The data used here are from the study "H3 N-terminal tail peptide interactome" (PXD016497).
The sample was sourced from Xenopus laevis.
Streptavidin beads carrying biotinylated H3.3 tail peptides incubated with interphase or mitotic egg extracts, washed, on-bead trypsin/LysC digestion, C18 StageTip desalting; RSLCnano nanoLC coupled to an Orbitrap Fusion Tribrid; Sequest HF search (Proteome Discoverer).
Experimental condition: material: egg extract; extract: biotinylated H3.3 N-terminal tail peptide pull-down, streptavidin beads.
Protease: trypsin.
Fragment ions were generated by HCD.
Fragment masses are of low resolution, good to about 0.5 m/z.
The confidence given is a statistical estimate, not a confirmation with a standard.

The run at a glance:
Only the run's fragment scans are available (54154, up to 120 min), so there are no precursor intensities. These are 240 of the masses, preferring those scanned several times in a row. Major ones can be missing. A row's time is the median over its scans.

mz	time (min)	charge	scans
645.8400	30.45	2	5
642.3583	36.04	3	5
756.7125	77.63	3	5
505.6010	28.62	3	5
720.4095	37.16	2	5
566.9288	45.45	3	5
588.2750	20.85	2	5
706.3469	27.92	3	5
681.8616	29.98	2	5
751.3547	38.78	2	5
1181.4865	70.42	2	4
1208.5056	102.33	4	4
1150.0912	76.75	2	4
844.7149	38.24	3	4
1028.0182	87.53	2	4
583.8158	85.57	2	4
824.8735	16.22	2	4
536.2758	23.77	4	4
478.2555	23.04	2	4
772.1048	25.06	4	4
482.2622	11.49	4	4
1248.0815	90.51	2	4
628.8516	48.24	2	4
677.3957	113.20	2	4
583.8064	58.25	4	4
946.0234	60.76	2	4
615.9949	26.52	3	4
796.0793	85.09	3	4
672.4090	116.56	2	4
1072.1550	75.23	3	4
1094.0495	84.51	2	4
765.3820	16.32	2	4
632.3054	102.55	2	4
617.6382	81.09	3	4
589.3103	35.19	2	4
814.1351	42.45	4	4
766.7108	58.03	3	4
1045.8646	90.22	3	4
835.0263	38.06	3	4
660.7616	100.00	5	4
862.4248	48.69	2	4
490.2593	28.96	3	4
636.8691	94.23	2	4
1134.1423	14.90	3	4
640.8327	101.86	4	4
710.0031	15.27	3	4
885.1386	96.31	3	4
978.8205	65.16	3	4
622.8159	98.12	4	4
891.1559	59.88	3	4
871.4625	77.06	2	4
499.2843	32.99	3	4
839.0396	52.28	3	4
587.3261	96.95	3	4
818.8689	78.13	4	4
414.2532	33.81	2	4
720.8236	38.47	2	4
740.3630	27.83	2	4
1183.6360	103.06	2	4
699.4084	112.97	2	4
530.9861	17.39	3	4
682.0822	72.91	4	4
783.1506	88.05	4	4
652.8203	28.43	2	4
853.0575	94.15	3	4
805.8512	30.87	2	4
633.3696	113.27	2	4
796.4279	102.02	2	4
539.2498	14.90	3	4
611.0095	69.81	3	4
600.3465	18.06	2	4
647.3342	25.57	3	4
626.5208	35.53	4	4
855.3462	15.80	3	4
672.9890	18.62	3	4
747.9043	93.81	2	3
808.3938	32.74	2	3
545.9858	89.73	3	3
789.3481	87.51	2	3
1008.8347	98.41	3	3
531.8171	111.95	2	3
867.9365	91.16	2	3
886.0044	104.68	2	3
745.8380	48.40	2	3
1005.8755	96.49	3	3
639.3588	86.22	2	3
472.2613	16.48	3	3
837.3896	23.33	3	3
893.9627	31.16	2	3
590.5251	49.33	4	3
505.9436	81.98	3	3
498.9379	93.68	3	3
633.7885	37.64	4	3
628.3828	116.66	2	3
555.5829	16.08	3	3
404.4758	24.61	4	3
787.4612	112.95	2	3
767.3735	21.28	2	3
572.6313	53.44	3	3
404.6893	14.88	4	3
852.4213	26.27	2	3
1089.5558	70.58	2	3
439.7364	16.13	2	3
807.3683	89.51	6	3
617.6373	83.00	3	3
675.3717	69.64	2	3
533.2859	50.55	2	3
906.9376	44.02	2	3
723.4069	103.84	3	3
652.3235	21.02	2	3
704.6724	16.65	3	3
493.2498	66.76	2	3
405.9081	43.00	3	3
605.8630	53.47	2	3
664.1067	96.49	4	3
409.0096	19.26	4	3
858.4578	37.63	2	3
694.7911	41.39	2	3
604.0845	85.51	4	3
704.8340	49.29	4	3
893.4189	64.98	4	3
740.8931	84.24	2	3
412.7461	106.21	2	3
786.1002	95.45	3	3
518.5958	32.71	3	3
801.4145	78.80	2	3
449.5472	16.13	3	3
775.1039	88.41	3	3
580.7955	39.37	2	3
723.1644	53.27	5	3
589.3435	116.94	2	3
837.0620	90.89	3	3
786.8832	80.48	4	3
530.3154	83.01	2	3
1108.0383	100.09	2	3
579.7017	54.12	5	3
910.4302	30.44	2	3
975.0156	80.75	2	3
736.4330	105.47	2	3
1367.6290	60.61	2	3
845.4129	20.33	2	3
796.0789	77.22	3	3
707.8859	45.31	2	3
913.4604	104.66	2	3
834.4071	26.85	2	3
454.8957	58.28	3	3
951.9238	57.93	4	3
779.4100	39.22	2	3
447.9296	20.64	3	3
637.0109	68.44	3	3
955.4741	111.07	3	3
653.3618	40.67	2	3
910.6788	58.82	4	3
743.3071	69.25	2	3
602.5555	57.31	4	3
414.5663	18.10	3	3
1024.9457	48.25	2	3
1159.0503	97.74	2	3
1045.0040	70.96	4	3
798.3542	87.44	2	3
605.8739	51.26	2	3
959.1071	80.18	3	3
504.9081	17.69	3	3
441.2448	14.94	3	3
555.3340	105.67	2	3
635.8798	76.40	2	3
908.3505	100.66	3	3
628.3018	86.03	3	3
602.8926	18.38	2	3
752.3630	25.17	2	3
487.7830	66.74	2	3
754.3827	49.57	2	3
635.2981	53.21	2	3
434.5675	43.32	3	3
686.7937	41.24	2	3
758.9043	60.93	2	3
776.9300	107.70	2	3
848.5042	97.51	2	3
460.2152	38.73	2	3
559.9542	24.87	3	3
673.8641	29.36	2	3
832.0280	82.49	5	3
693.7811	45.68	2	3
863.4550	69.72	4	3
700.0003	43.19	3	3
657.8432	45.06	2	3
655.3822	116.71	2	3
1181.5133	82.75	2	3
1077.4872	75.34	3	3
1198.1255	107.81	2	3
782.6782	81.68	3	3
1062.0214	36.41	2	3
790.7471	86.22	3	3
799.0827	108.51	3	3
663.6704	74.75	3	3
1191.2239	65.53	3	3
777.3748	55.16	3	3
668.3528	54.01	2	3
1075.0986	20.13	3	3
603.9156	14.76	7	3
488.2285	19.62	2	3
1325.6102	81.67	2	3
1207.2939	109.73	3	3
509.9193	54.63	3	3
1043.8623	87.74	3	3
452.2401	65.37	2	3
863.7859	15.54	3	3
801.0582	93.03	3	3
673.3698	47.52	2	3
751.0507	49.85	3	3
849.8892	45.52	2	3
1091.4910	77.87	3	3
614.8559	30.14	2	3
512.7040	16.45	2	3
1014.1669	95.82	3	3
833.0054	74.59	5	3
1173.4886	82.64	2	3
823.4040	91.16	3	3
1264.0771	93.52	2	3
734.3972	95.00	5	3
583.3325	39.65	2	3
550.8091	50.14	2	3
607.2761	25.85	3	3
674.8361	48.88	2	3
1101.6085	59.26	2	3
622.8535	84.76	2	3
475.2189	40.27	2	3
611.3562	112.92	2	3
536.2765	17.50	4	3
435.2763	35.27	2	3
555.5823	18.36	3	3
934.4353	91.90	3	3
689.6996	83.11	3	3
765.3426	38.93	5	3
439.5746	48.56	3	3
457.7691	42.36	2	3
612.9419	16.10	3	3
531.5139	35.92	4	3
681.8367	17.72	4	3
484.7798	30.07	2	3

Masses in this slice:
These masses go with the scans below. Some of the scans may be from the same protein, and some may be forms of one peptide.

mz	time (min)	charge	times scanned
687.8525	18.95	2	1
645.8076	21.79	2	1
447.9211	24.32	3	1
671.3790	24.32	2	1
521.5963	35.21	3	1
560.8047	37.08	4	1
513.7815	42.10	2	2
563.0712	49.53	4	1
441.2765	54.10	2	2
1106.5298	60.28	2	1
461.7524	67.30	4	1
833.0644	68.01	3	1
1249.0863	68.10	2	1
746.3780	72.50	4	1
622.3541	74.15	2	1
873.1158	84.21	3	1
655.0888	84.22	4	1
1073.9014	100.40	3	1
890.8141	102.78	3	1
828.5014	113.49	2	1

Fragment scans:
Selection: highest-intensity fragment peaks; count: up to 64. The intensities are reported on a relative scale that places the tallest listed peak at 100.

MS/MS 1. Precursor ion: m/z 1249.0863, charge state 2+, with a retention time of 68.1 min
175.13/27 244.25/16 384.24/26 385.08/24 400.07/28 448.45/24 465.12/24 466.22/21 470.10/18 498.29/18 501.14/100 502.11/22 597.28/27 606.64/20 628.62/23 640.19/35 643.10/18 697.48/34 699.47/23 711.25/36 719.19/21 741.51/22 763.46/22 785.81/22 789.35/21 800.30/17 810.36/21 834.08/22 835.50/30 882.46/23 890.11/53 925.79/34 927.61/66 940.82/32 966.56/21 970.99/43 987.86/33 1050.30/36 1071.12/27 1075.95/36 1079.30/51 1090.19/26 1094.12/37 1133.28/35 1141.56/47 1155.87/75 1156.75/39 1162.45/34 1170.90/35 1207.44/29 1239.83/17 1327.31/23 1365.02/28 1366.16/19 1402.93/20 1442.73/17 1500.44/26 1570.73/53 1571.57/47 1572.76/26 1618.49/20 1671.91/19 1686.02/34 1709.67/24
ID: MGPGGDEALVGEEVPRDWTPQEK, probability 0.90
From: Programmed cell death protein 4 (MGC69154, A0A8J1LID9)
Fragment annotation: 501.14 = y4, 927.61 = b10 or y16(2+), 1570.73 = y13, 1571.57 = y13 M+1, 835.50 = y14(2+), 400.07 = b5, 1709.67 = b17, 785.81 = y13(2+), 502.11 = y4 M+1, 810.36 = b9-H2O, 966.56 = b11-H2O, 800.30 = a9

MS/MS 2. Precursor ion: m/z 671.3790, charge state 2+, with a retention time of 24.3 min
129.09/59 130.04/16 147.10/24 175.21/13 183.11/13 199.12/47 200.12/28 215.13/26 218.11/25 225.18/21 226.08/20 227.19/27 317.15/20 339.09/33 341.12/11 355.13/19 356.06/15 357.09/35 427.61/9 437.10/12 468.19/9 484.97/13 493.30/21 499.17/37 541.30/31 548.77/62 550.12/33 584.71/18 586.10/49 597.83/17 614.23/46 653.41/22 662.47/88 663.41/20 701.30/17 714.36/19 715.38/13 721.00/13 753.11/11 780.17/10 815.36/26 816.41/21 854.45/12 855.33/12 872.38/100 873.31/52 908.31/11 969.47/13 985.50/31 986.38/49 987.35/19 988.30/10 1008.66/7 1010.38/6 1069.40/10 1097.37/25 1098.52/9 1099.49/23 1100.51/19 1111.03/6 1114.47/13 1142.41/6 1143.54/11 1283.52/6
ID: ELNLGTKSPGVAR, probability 0.99
From: Programmed cell death protein 4 (MGC69154, A0A8J1LID9)
Fragment annotation: 872.38 = y9, 662.47 = prec-H2O(2+), 548.77 = b11(2+), 873.31 = y9 M+1, 586.10 = y6, 499.17 = y5, 357.09 = b3, 339.09 = b3-H2O, 550.12 = y11(2+), 985.50 = y10, 815.36 = y8, 215.13 = a2, 1099.49 = y11, 493.30 = y10(2+), 714.36 = y7, 1100.51 = y11 M+1, 969.47 = a10

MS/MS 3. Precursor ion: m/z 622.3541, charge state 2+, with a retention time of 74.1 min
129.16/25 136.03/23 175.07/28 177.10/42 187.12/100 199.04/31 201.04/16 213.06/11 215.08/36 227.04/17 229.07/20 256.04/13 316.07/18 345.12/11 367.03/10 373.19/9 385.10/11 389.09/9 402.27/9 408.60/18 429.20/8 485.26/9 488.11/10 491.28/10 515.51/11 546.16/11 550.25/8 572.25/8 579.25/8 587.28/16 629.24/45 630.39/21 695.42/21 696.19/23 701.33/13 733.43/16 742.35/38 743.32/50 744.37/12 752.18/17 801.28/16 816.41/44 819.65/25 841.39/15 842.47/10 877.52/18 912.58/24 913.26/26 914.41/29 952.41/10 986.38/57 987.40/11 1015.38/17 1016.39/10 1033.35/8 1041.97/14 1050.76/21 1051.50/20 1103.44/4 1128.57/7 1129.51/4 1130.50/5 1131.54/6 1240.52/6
ID: LDSSVIGQVIGR, probability 0.99
From: RNA helicase (ddx43.L, A0A8J1KNZ3)
Fragment annotation: 629.24 = y6, 742.35 = y7, 215.08 = y2-NH3, 175.07 = y1, 630.39 = y6 M+1, 1051.50 = b11-H2O, 229.07 = b2, 316.07 = b3, 1015.38 = y10, 201.04 = a2, 587.28 = a6, 841.39 = y8, 345.12 = y3, 385.10 = b4-H2O, 842.47 = y8 M+1, 1016.39 = y10 M+1, 572.25 = y5, 1130.50 = y11

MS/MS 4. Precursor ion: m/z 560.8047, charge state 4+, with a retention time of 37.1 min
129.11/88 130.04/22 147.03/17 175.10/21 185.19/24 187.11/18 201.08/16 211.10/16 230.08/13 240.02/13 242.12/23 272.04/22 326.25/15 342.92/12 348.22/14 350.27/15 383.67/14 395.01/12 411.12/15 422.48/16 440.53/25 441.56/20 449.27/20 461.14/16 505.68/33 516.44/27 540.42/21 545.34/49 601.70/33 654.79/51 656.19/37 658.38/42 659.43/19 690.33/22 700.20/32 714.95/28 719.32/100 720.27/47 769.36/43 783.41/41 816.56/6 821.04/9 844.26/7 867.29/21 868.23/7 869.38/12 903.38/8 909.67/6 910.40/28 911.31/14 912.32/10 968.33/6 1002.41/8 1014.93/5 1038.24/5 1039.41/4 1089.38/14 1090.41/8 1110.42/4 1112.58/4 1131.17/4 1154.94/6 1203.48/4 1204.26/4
ID: KTLEKDPLLLSGTHVMEGSGK, probability 0.99
From: Calcium-transporting ATPase (atp2b1.S, A0A8J0UXS3)
Fragment annotation: 129.11 = y1-H2O, 545.34 = y11(2+), 658.38 = y13(2+), 601.70 = y12(2+), 714.95 = y14(2+), 187.11 = y2-NH3, 147.03 = y1, 326.25 = b3-NH3, 348.22 = y4, 1089.38 = y11, 230.08 = b2, 821.04 = y16(2+), 1090.41 = y11 M+1, 1002.41 = y10, 844.26 = y8

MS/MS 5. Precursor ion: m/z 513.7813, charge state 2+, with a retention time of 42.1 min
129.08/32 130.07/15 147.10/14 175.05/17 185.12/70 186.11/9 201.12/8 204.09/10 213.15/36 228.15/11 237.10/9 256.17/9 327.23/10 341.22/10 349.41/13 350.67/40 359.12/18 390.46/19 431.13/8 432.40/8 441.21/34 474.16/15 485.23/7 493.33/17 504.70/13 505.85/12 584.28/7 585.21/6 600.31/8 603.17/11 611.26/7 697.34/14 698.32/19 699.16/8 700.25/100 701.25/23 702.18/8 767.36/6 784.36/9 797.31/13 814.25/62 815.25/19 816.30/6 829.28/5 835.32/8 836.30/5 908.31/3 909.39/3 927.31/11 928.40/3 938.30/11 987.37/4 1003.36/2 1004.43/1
ID: VLNPEDIAR, probability 0.99
From: Programmed cell death protein 4 (MGC69154, A0A8J1LID9)
Fragment annotation: 700.25 = y6, 185.12 = a2, 814.25 = y7, 350.67 = y6(2+), 213.15 = b2, 701.25 = y6 M+1, 815.25 = y7 M+1, 359.12 = y3, 175.05 = y1, 474.16 = y4, 504.70 = prec-H2O(2+), 797.31 = y7-NH3, 603.17 = y5, 927.31 = y8, 341.22 = y3-H2O, 327.23 = b3, 835.32 = b8-NH3, 836.30 = b8-NH3 M+1, 928.40 = y8 M+1

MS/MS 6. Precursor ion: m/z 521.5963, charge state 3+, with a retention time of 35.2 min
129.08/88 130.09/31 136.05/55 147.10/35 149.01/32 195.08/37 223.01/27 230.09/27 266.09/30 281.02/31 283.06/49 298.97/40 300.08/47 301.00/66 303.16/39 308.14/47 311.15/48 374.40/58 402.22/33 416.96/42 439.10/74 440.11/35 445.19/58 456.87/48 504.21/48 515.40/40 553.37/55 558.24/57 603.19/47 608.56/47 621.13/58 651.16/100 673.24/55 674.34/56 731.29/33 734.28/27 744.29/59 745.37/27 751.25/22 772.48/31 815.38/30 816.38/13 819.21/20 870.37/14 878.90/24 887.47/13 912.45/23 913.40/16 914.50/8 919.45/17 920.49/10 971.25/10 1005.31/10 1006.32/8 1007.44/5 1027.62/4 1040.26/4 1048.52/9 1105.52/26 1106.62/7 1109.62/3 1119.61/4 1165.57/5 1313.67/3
ID: (+42.01)-MHQPDPAADLAARK, probability 0.99
From: TSC22 domain family protein 1 (tsc22d1.S, A0A974DJB4)
Fragment annotation: 651.16 = b5, 129.08 = y1-H2O, 439.10 = b3, 744.29 = y7, 445.19 = y4, 558.24 = y5, 673.24 = y6, 283.06 = a2, 311.15 = b2, 456.87 = y9(2+), 303.16 = y2, 147.10 = y1, 815.38 = y8, 745.37 = y7 M+1, 223.01 = y4(2+), 912.45 = y9, 819.21 = b7, 913.40 = y9 M+1, 816.38 = y8 M+1, 1005.31 = b9, 1006.32 = b9 M+1, 1027.62 = y10

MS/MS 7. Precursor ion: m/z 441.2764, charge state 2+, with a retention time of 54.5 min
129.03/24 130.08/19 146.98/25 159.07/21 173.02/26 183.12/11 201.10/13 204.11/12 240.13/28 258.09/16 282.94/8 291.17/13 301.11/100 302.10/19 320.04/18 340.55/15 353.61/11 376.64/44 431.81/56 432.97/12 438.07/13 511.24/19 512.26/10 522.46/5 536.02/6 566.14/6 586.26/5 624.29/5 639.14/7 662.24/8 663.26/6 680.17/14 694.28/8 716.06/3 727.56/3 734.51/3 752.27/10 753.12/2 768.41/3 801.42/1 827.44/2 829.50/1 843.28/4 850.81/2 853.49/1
ID: GSILPIPGK, probability 0.95
From: Protein YIPF (yipf2.S, Q5XH44)
Fragment annotation: 301.11 = y3, 431.81 = prec-H2O(2+), 240.13 = b3-H2O, 146.98 = y1, 129.03 = y1-H2O, 511.24 = y5, 258.09 = b3, 204.11 = y2, 624.29 = y6

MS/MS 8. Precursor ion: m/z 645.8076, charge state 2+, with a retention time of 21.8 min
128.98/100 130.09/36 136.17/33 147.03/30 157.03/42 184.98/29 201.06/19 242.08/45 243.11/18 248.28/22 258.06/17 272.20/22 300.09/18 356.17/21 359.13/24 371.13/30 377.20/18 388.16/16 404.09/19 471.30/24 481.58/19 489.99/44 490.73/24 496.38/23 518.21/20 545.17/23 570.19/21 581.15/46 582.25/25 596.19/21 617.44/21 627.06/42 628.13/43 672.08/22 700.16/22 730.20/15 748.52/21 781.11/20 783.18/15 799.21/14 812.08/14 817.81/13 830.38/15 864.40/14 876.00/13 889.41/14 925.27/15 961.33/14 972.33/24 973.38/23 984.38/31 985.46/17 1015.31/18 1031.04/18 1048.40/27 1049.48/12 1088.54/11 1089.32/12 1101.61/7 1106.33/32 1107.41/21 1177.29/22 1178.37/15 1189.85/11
ID: LADENEELETK, probability 0.99
From: non-specific serine/threonine protein kinase (wnk1.L, A0A8J1MJG0)
Fragment annotation: 128.98 = y1-H2O, 489.99 = y4, 157.03 = a2, 1106.33 = y9, 147.03 = y1, 184.98 = b2, 359.13 = y3-H2O, 496.38 = y8(2+), 272.20 = a3, 248.28 = y2, 1177.29 = y10, 672.08 = b6, 1107.41 = y9 M+1, 748.52 = y6, 300.09 = b3, 377.20 = y3, 1178.37 = y10 M+1, 730.20 = y6-H2O, 783.18 = b7-H2O, 1089.32 = y9-NH3

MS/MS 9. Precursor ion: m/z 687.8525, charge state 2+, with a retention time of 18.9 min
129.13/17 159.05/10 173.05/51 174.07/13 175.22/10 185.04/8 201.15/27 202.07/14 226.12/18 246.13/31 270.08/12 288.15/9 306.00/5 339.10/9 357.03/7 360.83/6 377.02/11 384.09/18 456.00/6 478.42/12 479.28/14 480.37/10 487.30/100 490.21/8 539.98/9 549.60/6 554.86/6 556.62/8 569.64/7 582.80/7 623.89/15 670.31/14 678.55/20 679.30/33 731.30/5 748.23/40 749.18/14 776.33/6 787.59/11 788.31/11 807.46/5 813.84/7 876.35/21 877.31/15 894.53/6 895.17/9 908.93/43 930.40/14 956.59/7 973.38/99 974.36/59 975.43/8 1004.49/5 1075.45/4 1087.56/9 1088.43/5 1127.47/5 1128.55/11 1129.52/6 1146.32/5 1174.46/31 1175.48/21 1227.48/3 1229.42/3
ID: SISNPQGSNLRTT, probability 0.98
From: non-specific serine/threonine protein kinase (wnk1.L, A0A8J1MJG0)
Fragment annotation: 487.30 = y9(2+), 973.38 = y9, 974.36 = y9 M+1, 173.05 = a2, 748.23 = y7, 679.30 = prec-H2O(2+), 1174.46 = y11, 201.15 = b2, 876.35 = y8, 1175.48 = y11 M+1, 384.09 = b4-H2O, 877.31 = y8 M+1, 749.18 = y7 M+1, 270.08 = b3-H2O, 377.02 = y3, 1087.56 = y10, 288.15 = b3, 490.21 = y4, 731.30 = y7-NH3, 1088.43 = y10 M+1, 1227.48 = a12

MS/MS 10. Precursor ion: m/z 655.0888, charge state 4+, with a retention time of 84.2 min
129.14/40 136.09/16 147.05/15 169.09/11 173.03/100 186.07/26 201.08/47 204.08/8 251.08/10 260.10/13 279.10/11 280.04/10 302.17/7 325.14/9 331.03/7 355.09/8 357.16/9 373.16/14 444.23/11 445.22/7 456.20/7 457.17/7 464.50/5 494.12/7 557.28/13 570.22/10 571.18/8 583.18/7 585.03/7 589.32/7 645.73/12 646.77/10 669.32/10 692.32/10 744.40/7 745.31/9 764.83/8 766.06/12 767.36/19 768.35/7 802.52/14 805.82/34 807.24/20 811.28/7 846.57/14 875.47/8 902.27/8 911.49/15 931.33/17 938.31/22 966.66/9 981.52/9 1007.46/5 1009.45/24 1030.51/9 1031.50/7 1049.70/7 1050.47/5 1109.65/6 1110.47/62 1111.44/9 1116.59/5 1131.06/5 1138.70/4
ID: NVKPMVQEYFEHGDTGEVIALLK, probability 0.99
From: Programmed cell death protein 4 (MGC69154, A0A8J1LID9)
Fragment annotation: 129.14 = y1-H2O, 186.07 = a2, 767.36 = y7-H2O, 136.09 = immonium Y, 147.05 = y1, 373.16 = y3, 846.57 = y15(2+), 260.10 = y2, 557.28 = y5, 279.10 = y5(2+), 444.23 = y4, 570.22 = b5, 669.32 = b6, 981.52 = b17(2+), 325.14 = b3-NH3, 764.83 = y14(2+), 768.35 = y7-H2O M+1, 1138.70 = y20(2+)

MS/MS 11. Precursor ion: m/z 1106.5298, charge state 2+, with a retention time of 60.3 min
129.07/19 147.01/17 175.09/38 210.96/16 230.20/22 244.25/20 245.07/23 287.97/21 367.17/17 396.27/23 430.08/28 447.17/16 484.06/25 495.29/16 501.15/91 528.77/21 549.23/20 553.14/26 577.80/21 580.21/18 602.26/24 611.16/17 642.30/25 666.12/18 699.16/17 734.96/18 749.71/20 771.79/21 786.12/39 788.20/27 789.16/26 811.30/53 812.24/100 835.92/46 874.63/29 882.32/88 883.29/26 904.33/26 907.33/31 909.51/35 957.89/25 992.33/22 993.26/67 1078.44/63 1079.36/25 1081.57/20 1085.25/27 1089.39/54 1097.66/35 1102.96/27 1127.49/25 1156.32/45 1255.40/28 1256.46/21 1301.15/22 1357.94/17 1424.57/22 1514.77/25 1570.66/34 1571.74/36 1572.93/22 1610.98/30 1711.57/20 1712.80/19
Compared with scan 1, this peptide measures about 285.11 Da lighter. Recurring here: that scan's y4, y13 and y13(2+). Shifted by that mass: that scan's b17 to 1424.57 (b14 here).
ID: GGDEALVGEEVPRDWTPQEK, probability 0.99
From: Programmed cell death protein 4 (MGC69154, A0A8J1LID9)
Fragment annotation: 501.15 = y4, 1078.44 = y19(2+), 1156.32 = y9, 786.12 = y13(2+), 1571.74 = y13 M+1, 1097.66 = prec-H2O(2+), 1570.66 = y13, 1255.40 = y10, 430.08 = b5, 788.20 = y6, 642.30 = b7, 484.06 = y4-NH3, 602.26 = y5, 230.20 = b3, 1424.57 = b14, 1256.46 = y10 M+1, 1711.57 = b16, 129.07 = y1-H2O, 147.01 = y1, 699.16 = b8

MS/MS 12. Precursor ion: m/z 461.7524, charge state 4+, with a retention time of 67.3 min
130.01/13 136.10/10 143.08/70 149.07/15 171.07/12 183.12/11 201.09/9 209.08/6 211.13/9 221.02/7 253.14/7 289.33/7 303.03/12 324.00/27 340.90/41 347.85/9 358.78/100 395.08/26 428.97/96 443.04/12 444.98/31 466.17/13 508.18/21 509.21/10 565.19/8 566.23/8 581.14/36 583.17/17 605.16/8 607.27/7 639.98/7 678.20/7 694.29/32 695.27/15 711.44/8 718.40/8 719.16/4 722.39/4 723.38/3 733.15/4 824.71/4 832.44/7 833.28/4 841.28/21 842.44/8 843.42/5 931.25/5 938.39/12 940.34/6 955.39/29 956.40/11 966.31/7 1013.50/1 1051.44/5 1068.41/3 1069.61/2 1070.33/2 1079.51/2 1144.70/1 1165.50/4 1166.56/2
ID: AVADHALPLNFLDRYK with an M+1 precursor, probability 0.99
From: Programmed cell death protein 4 (MGC69154, A0A8J1LID9)
Fragment annotation: 143.08 = a2, 581.14 = y4, 694.29 = y5, 444.98 = b9(2+), 955.39 = y7, 841.28 = y6, 583.17 = y9(2+), 695.27 = y5 M+1, 130.01 = y1-NH3, 466.17 = y3, 171.07 = b2, 938.39 = y7-NH3, 956.40 = y7 M+1, 136.10 = immonium Y, 347.85 = y5(2+), 566.23 = b11-H2O(2+) or b15(3+), 842.44 = y6 M+1, 565.19 = b6, 678.20 = b7, 639.98 = y10(2+), 1051.44 = y8-NH3, 1165.50 = y9, 1068.41 = y8, 1166.56 = y9 M+1

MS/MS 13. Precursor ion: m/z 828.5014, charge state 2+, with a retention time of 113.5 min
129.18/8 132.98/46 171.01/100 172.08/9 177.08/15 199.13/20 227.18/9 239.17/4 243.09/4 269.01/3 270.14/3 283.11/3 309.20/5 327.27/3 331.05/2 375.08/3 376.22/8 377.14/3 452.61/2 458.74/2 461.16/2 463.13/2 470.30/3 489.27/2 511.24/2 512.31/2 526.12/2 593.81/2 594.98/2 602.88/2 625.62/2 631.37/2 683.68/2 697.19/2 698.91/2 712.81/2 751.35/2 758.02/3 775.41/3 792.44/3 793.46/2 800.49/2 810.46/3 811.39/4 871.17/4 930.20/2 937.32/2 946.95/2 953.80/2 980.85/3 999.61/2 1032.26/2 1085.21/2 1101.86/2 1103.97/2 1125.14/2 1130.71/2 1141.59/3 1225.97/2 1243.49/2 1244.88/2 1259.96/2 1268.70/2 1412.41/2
ID: none found

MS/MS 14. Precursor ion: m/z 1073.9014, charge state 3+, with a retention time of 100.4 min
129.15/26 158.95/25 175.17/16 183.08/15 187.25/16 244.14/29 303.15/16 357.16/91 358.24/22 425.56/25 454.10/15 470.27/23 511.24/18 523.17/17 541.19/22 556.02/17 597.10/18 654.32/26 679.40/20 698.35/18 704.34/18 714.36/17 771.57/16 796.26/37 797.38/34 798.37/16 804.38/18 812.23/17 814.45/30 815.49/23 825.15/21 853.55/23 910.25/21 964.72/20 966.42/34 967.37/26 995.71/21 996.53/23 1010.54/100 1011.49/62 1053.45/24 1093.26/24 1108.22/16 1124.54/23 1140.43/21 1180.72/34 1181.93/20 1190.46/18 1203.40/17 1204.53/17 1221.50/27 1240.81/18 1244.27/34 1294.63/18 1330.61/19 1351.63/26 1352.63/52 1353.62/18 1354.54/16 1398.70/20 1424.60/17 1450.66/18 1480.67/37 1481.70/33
ID: IMEHSVVGLSSVGEGASVEGGGGLPVSGSLLPLK, probability 0.90
From: TSC22 domain family protein 1 (tsc22d1.S, A0A974DJB4)
Fragment annotation: 1010.54 = y10, 357.16 = y3, 1011.49 = y10 M+1, 1480.67 = y16 or b32(2+), 796.26 = b7, 966.42 = b9, 1180.72 = y12, 814.45 = y8, 1221.50 = b12-H2O, 1351.63 = y15, 967.37 = b9 M+1, 1053.45 = b10, 470.27 = y4, 358.24 = y3 M+1, 1140.43 = b11, 511.24 = b4, 1294.63 = y14

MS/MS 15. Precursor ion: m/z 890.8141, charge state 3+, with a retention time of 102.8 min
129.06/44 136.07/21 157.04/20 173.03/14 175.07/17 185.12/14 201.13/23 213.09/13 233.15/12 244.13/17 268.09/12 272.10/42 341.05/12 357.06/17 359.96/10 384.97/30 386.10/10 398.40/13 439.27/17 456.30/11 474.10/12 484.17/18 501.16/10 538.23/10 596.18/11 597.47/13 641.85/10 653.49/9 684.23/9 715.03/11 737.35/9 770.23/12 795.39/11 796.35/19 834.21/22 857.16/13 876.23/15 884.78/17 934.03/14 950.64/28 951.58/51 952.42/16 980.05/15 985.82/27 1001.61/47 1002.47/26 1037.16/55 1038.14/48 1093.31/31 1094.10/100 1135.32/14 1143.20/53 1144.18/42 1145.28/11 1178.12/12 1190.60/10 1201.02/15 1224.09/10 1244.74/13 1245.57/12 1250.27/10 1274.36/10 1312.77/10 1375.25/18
ID: GVDIVIATPGRLNDLQMNNFVNLR with an M+1 precursor, probability 0.98
From: RNA helicase (ddx43.L, A0A8J1KNZ3)
Fragment annotation: 1037.16 = y18(2+), 1143.20 = y20(2+), 1001.61 = y17(2+), 129.06 = a2, 272.10 = b3, 1093.31 = y19(2+), 157.04 = b2, 796.35 = y13(2+), 484.17 = b5, 175.07 = y1, 244.13 = a3, 1190.60 = y21-H2O(2+), 501.16 = y4

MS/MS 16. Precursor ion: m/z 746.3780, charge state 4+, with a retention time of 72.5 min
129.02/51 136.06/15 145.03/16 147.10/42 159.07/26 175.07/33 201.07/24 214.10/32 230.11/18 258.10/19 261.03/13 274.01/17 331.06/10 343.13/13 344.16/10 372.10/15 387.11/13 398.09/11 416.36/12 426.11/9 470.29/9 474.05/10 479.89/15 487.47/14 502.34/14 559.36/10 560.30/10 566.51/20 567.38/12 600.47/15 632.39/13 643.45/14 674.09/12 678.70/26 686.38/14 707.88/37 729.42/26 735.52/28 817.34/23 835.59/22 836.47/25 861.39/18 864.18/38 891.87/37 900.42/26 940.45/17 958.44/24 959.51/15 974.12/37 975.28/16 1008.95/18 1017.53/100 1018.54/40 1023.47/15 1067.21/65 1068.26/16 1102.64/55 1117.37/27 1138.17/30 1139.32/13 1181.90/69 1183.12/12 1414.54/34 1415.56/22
ID: SSGSADLSAAVSFQEKPSINWASLRENK with an M+3 precursor, probability 0.99
From: RNA helicase (ddx43.L, A0A8J1KNZ3)
Fragment annotation: 1017.53 = y17(2+), 1181.90 = y21(2+), 1067.21 = y18(2+), 1102.64 = y19(2+), 129.02 = y1-H2O, 147.10 = y1, 864.18 = y23(3+) or b25(3+), 974.12 = y16(2+), 707.88 = y12(2+), 1414.54 = y12, 175.07 = b2, 214.10 = b3-H2O, 1138.17 = y20(2+), 735.52 = y19(3+), 1117.37 = y9 or b22(2+), 678.70 = y17(3+), 159.07 = immonium W, 900.42 = y15(2+), 836.47 = y14(2+), 817.34 = y7, 1415.56 = y12 M+1, 372.10 = b5-H2O or y3-H2O, 502.34 = y8(2+), 261.03 = y2, 559.36 = y9(2+)

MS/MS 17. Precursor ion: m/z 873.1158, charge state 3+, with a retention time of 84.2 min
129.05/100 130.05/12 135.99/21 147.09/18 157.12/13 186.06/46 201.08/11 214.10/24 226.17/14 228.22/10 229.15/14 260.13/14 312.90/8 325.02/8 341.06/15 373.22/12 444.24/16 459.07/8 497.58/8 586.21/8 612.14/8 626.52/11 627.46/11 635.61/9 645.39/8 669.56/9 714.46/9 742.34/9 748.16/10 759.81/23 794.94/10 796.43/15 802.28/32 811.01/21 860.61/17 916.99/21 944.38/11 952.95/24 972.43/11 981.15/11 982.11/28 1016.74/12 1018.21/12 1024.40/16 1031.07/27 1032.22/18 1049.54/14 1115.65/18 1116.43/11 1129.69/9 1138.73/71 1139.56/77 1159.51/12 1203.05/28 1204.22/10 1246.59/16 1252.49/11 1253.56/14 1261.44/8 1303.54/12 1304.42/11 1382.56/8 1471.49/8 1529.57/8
Same neutral mass as scan 10, in a different charge state and at about the same time. Shared peaks include scan 10's b6, y1, y2, y3, y4 and y20(2+).
ID: NVKPMVQEYFEHGDTGEVIALLK, probability 0.99
From: Programmed cell death protein 4 (MGC69154, A0A8J1LID9)
Fragment annotation: 129.05 = y1-H2O, 1138.73 = y20(2+), 186.06 = a2, 802.28 = y21(3+), 1203.05 = y21(2+), 1031.07 = b18(2+), 214.10 = b2, 135.99 = immonium Y, 916.99 = b16(2+), 147.09 = y1, 1115.65 = y11, 444.24 = y4, 1024.40 = y18(2+), 260.13 = y2, 373.22 = y3, 1252.49 = y22(2+) or y12, 972.43 = b17-H2O(2+), 1129.69 = y20-H2O(2+), 669.56 = b6

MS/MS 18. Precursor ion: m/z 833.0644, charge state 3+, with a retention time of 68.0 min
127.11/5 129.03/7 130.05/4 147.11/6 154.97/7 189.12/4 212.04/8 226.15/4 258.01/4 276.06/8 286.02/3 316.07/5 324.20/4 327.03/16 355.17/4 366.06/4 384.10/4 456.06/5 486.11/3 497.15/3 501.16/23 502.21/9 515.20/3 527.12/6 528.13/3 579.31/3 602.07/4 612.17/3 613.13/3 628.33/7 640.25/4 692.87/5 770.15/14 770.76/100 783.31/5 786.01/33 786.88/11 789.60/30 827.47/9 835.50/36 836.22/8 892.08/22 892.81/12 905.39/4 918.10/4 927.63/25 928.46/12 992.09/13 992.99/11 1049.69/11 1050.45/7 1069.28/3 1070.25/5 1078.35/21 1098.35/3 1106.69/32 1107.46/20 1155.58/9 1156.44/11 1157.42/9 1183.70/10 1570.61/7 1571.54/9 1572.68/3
Same neutral mass as scan 1, in a different charge state and at about the same time. Shared peaks include that scan's y4, y13, y13(2+) and y14(2+).
ID: MGPGGDEALVGEEVPRDWTPQEK, probability 0.99
From: Programmed cell death protein 4 (MGC69154, A0A8J1LID9)
Fragment annotation: 770.76 = y21(3+), 835.50 = y14(2+), 786.01 = y13(2+), 1106.69 = y20(2+), 789.60 = y22(3+), 927.63 = y16(2+), 501.16 = y4, 892.08 = y15(2+), 1078.35 = y19(2+), 992.09 = y17(2+), 1156.44 = y9, 1049.69 = y18(2+), 1183.70 = y22(2+), 502.21 = y4 M+1, 1157.42 = y9 M+1, 276.06 = y2, 628.33 = y10(2+), 129.03 = y1-H2O, 1570.61 = y13, 147.11 = y1, 692.87 = y11(2+), 602.07 = y5, 189.12 = b2, 515.20 = b6, 497.15 = b6-H2O, 286.02 = b3

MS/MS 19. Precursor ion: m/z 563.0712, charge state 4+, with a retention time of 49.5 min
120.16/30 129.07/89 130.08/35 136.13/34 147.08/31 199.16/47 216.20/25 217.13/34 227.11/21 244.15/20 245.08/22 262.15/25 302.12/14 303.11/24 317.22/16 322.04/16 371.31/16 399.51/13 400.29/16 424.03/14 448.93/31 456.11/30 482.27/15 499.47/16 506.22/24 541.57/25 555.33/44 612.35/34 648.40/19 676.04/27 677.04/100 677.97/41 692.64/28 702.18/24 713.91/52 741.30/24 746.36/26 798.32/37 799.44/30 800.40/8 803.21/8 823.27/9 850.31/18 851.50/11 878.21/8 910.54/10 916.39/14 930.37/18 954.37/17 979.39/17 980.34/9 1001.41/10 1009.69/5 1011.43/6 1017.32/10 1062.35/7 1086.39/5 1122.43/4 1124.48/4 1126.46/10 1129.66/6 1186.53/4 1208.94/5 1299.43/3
ID: REIIRLDNVWGVGGGQRPVK, probability 0.99
From: Programmed cell death protein 4 (MGC69154, A0A8J1LID9)
Fragment annotation: 677.04 = b11(2+), 129.07 = a1 or y1-H2O, 555.33 = b9(2+), 798.32 = y8, 147.08 = y1, 448.93 = b7(2+), 506.22 = b8(2+), 741.30 = y7, 648.40 = b10(2+), 954.37 = b17(2+) or y10, 499.47 = y4, 371.31 = a3 or y7(2+), 482.27 = y4-NH3, 803.21 = b15-H2O(2+)

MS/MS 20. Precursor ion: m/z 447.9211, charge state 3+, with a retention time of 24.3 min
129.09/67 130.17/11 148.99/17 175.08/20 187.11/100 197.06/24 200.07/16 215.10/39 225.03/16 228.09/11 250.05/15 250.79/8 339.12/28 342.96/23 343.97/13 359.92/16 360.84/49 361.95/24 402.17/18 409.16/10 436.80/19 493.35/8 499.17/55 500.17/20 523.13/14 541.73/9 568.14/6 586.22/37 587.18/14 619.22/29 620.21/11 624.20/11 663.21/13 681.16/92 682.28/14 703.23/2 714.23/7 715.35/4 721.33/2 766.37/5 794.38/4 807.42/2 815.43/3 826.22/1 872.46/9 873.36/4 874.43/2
The same neutral mass as scan 2, at another charge and at about the same time. Shared peaks include scan 2's y6, y7, y8, y9 and y10(2+).
ID: ELNLGTKSPGVAR, probability 0.99
From: Programmed cell death protein 4 (MGC69154, A0A8J1LID9)
Fragment annotation: 499.17 = y5 or b10(2+), 215.10 = a2, 586.22 = y6, 339.12 = b3-H2O, 175.08 = y1, 436.80 = y9(2+), 402.17 = y4, 225.03 = b2-H2O, 250.05 = y5(2+), 587.18 = y6 M+1, 228.09 = y2-H2O, 872.46 = y9, 493.35 = y10(2+), 714.23 = y7, 568.14 = y6-H2O, 715.35 = y7 M+1, 873.36 = y9 M+1, 815.43 = y8

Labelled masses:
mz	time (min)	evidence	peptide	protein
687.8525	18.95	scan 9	SISNPQGSNLRTT	wnk1.L
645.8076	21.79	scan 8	LADENEELETK	wnk1.L
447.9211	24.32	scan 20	ELNLGTKSPGVAR	Programmed cell death protein 4 (A0A8J1LID9)
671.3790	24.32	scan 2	ELNLGTKSPGVAR	Programmed cell death protein 4 (A0A8J1LID9)
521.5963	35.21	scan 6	(+42.01)-MHQPDPAADLAARK	tsc22d1.S
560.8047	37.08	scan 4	KTLEKDPLLLSGTHVMEGSGK	atp2b1.S
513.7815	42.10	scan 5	VLNPEDIAR	Programmed cell death protein 4 (A0A8J1LID9)
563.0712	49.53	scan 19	REIIRLDNVWGVGGGQRPVK	Programmed cell death protein 4 (A0A8J1LID9)
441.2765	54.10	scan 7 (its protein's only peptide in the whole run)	GSILPIPGK	yipf2.S (rests on one peptide)
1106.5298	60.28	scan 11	GGDEALVGEEVPRDWTPQEK	Programmed cell death protein 4 (A0A8J1LID9)
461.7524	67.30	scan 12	AVADHALPLNFLDRYK with an M+1 precursor	Programmed cell death protein 4 (A0A8J1LID9)
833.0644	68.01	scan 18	MGPGGDEALVGEEVPRDWTPQEK	Programmed cell death protein 4 (A0A8J1LID9)
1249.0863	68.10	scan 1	MGPGGDEALVGEEVPRDWTPQEK	Programmed cell death protein 4 (A0A8J1LID9)
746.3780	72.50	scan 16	SSGSADLSAAVSFQEKPSINWASLRENK with an M+3 precursor	ddx43.L
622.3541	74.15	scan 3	LDSSVIGQVIGR	ddx43.L
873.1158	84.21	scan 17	NVKPMVQEYFEHGDTGEVIALLK	Programmed cell death protein 4 (A0A8J1LID9)
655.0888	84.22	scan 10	NVKPMVQEYFEHGDTGEVIALLK	Programmed cell death protein 4 (A0A8J1LID9)
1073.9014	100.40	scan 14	IMEHSVVGLSSVGEGASVEGGGGLPVSGSLLPLK	tsc22d1.S
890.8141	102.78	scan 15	GVDIVIATPGRLNDLQMNNFVNLR with an M+1 precursor	ddx43.L
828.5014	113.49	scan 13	unknown	-

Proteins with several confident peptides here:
- Scans 1, 2, 5, 10, 11, 12, 17, 18, 19 and 20: 7 peptides of Programmed cell death protein 4 (MGC69154, A0A8J1LID9). These scans cover residues 51-73, 185-220, 248-256, 286-301 and 324-343 of its 484 residues.
- Scans 3, 15 and 16: 3 peptides of RNA helicase (ddx43.L, A0A8J1KNZ3). These scans cover residues 98-109, 170-197 and 381-404 of its 664 residues.
- Scans 6 and 14: 2 peptides of TSC22 domain family protein 1 (tsc22d1.S, A0A974DJB4). These scans cover residues 1-14 and 858-891 of its 1011 residues.
- Scans 8 and 9: 2 peptides of non-specific serine/threonine protein kinase (wnk1.L, A0A8J1MJG0). These scans cover residues 170-180 and 2691-2703 of its 2703 residues.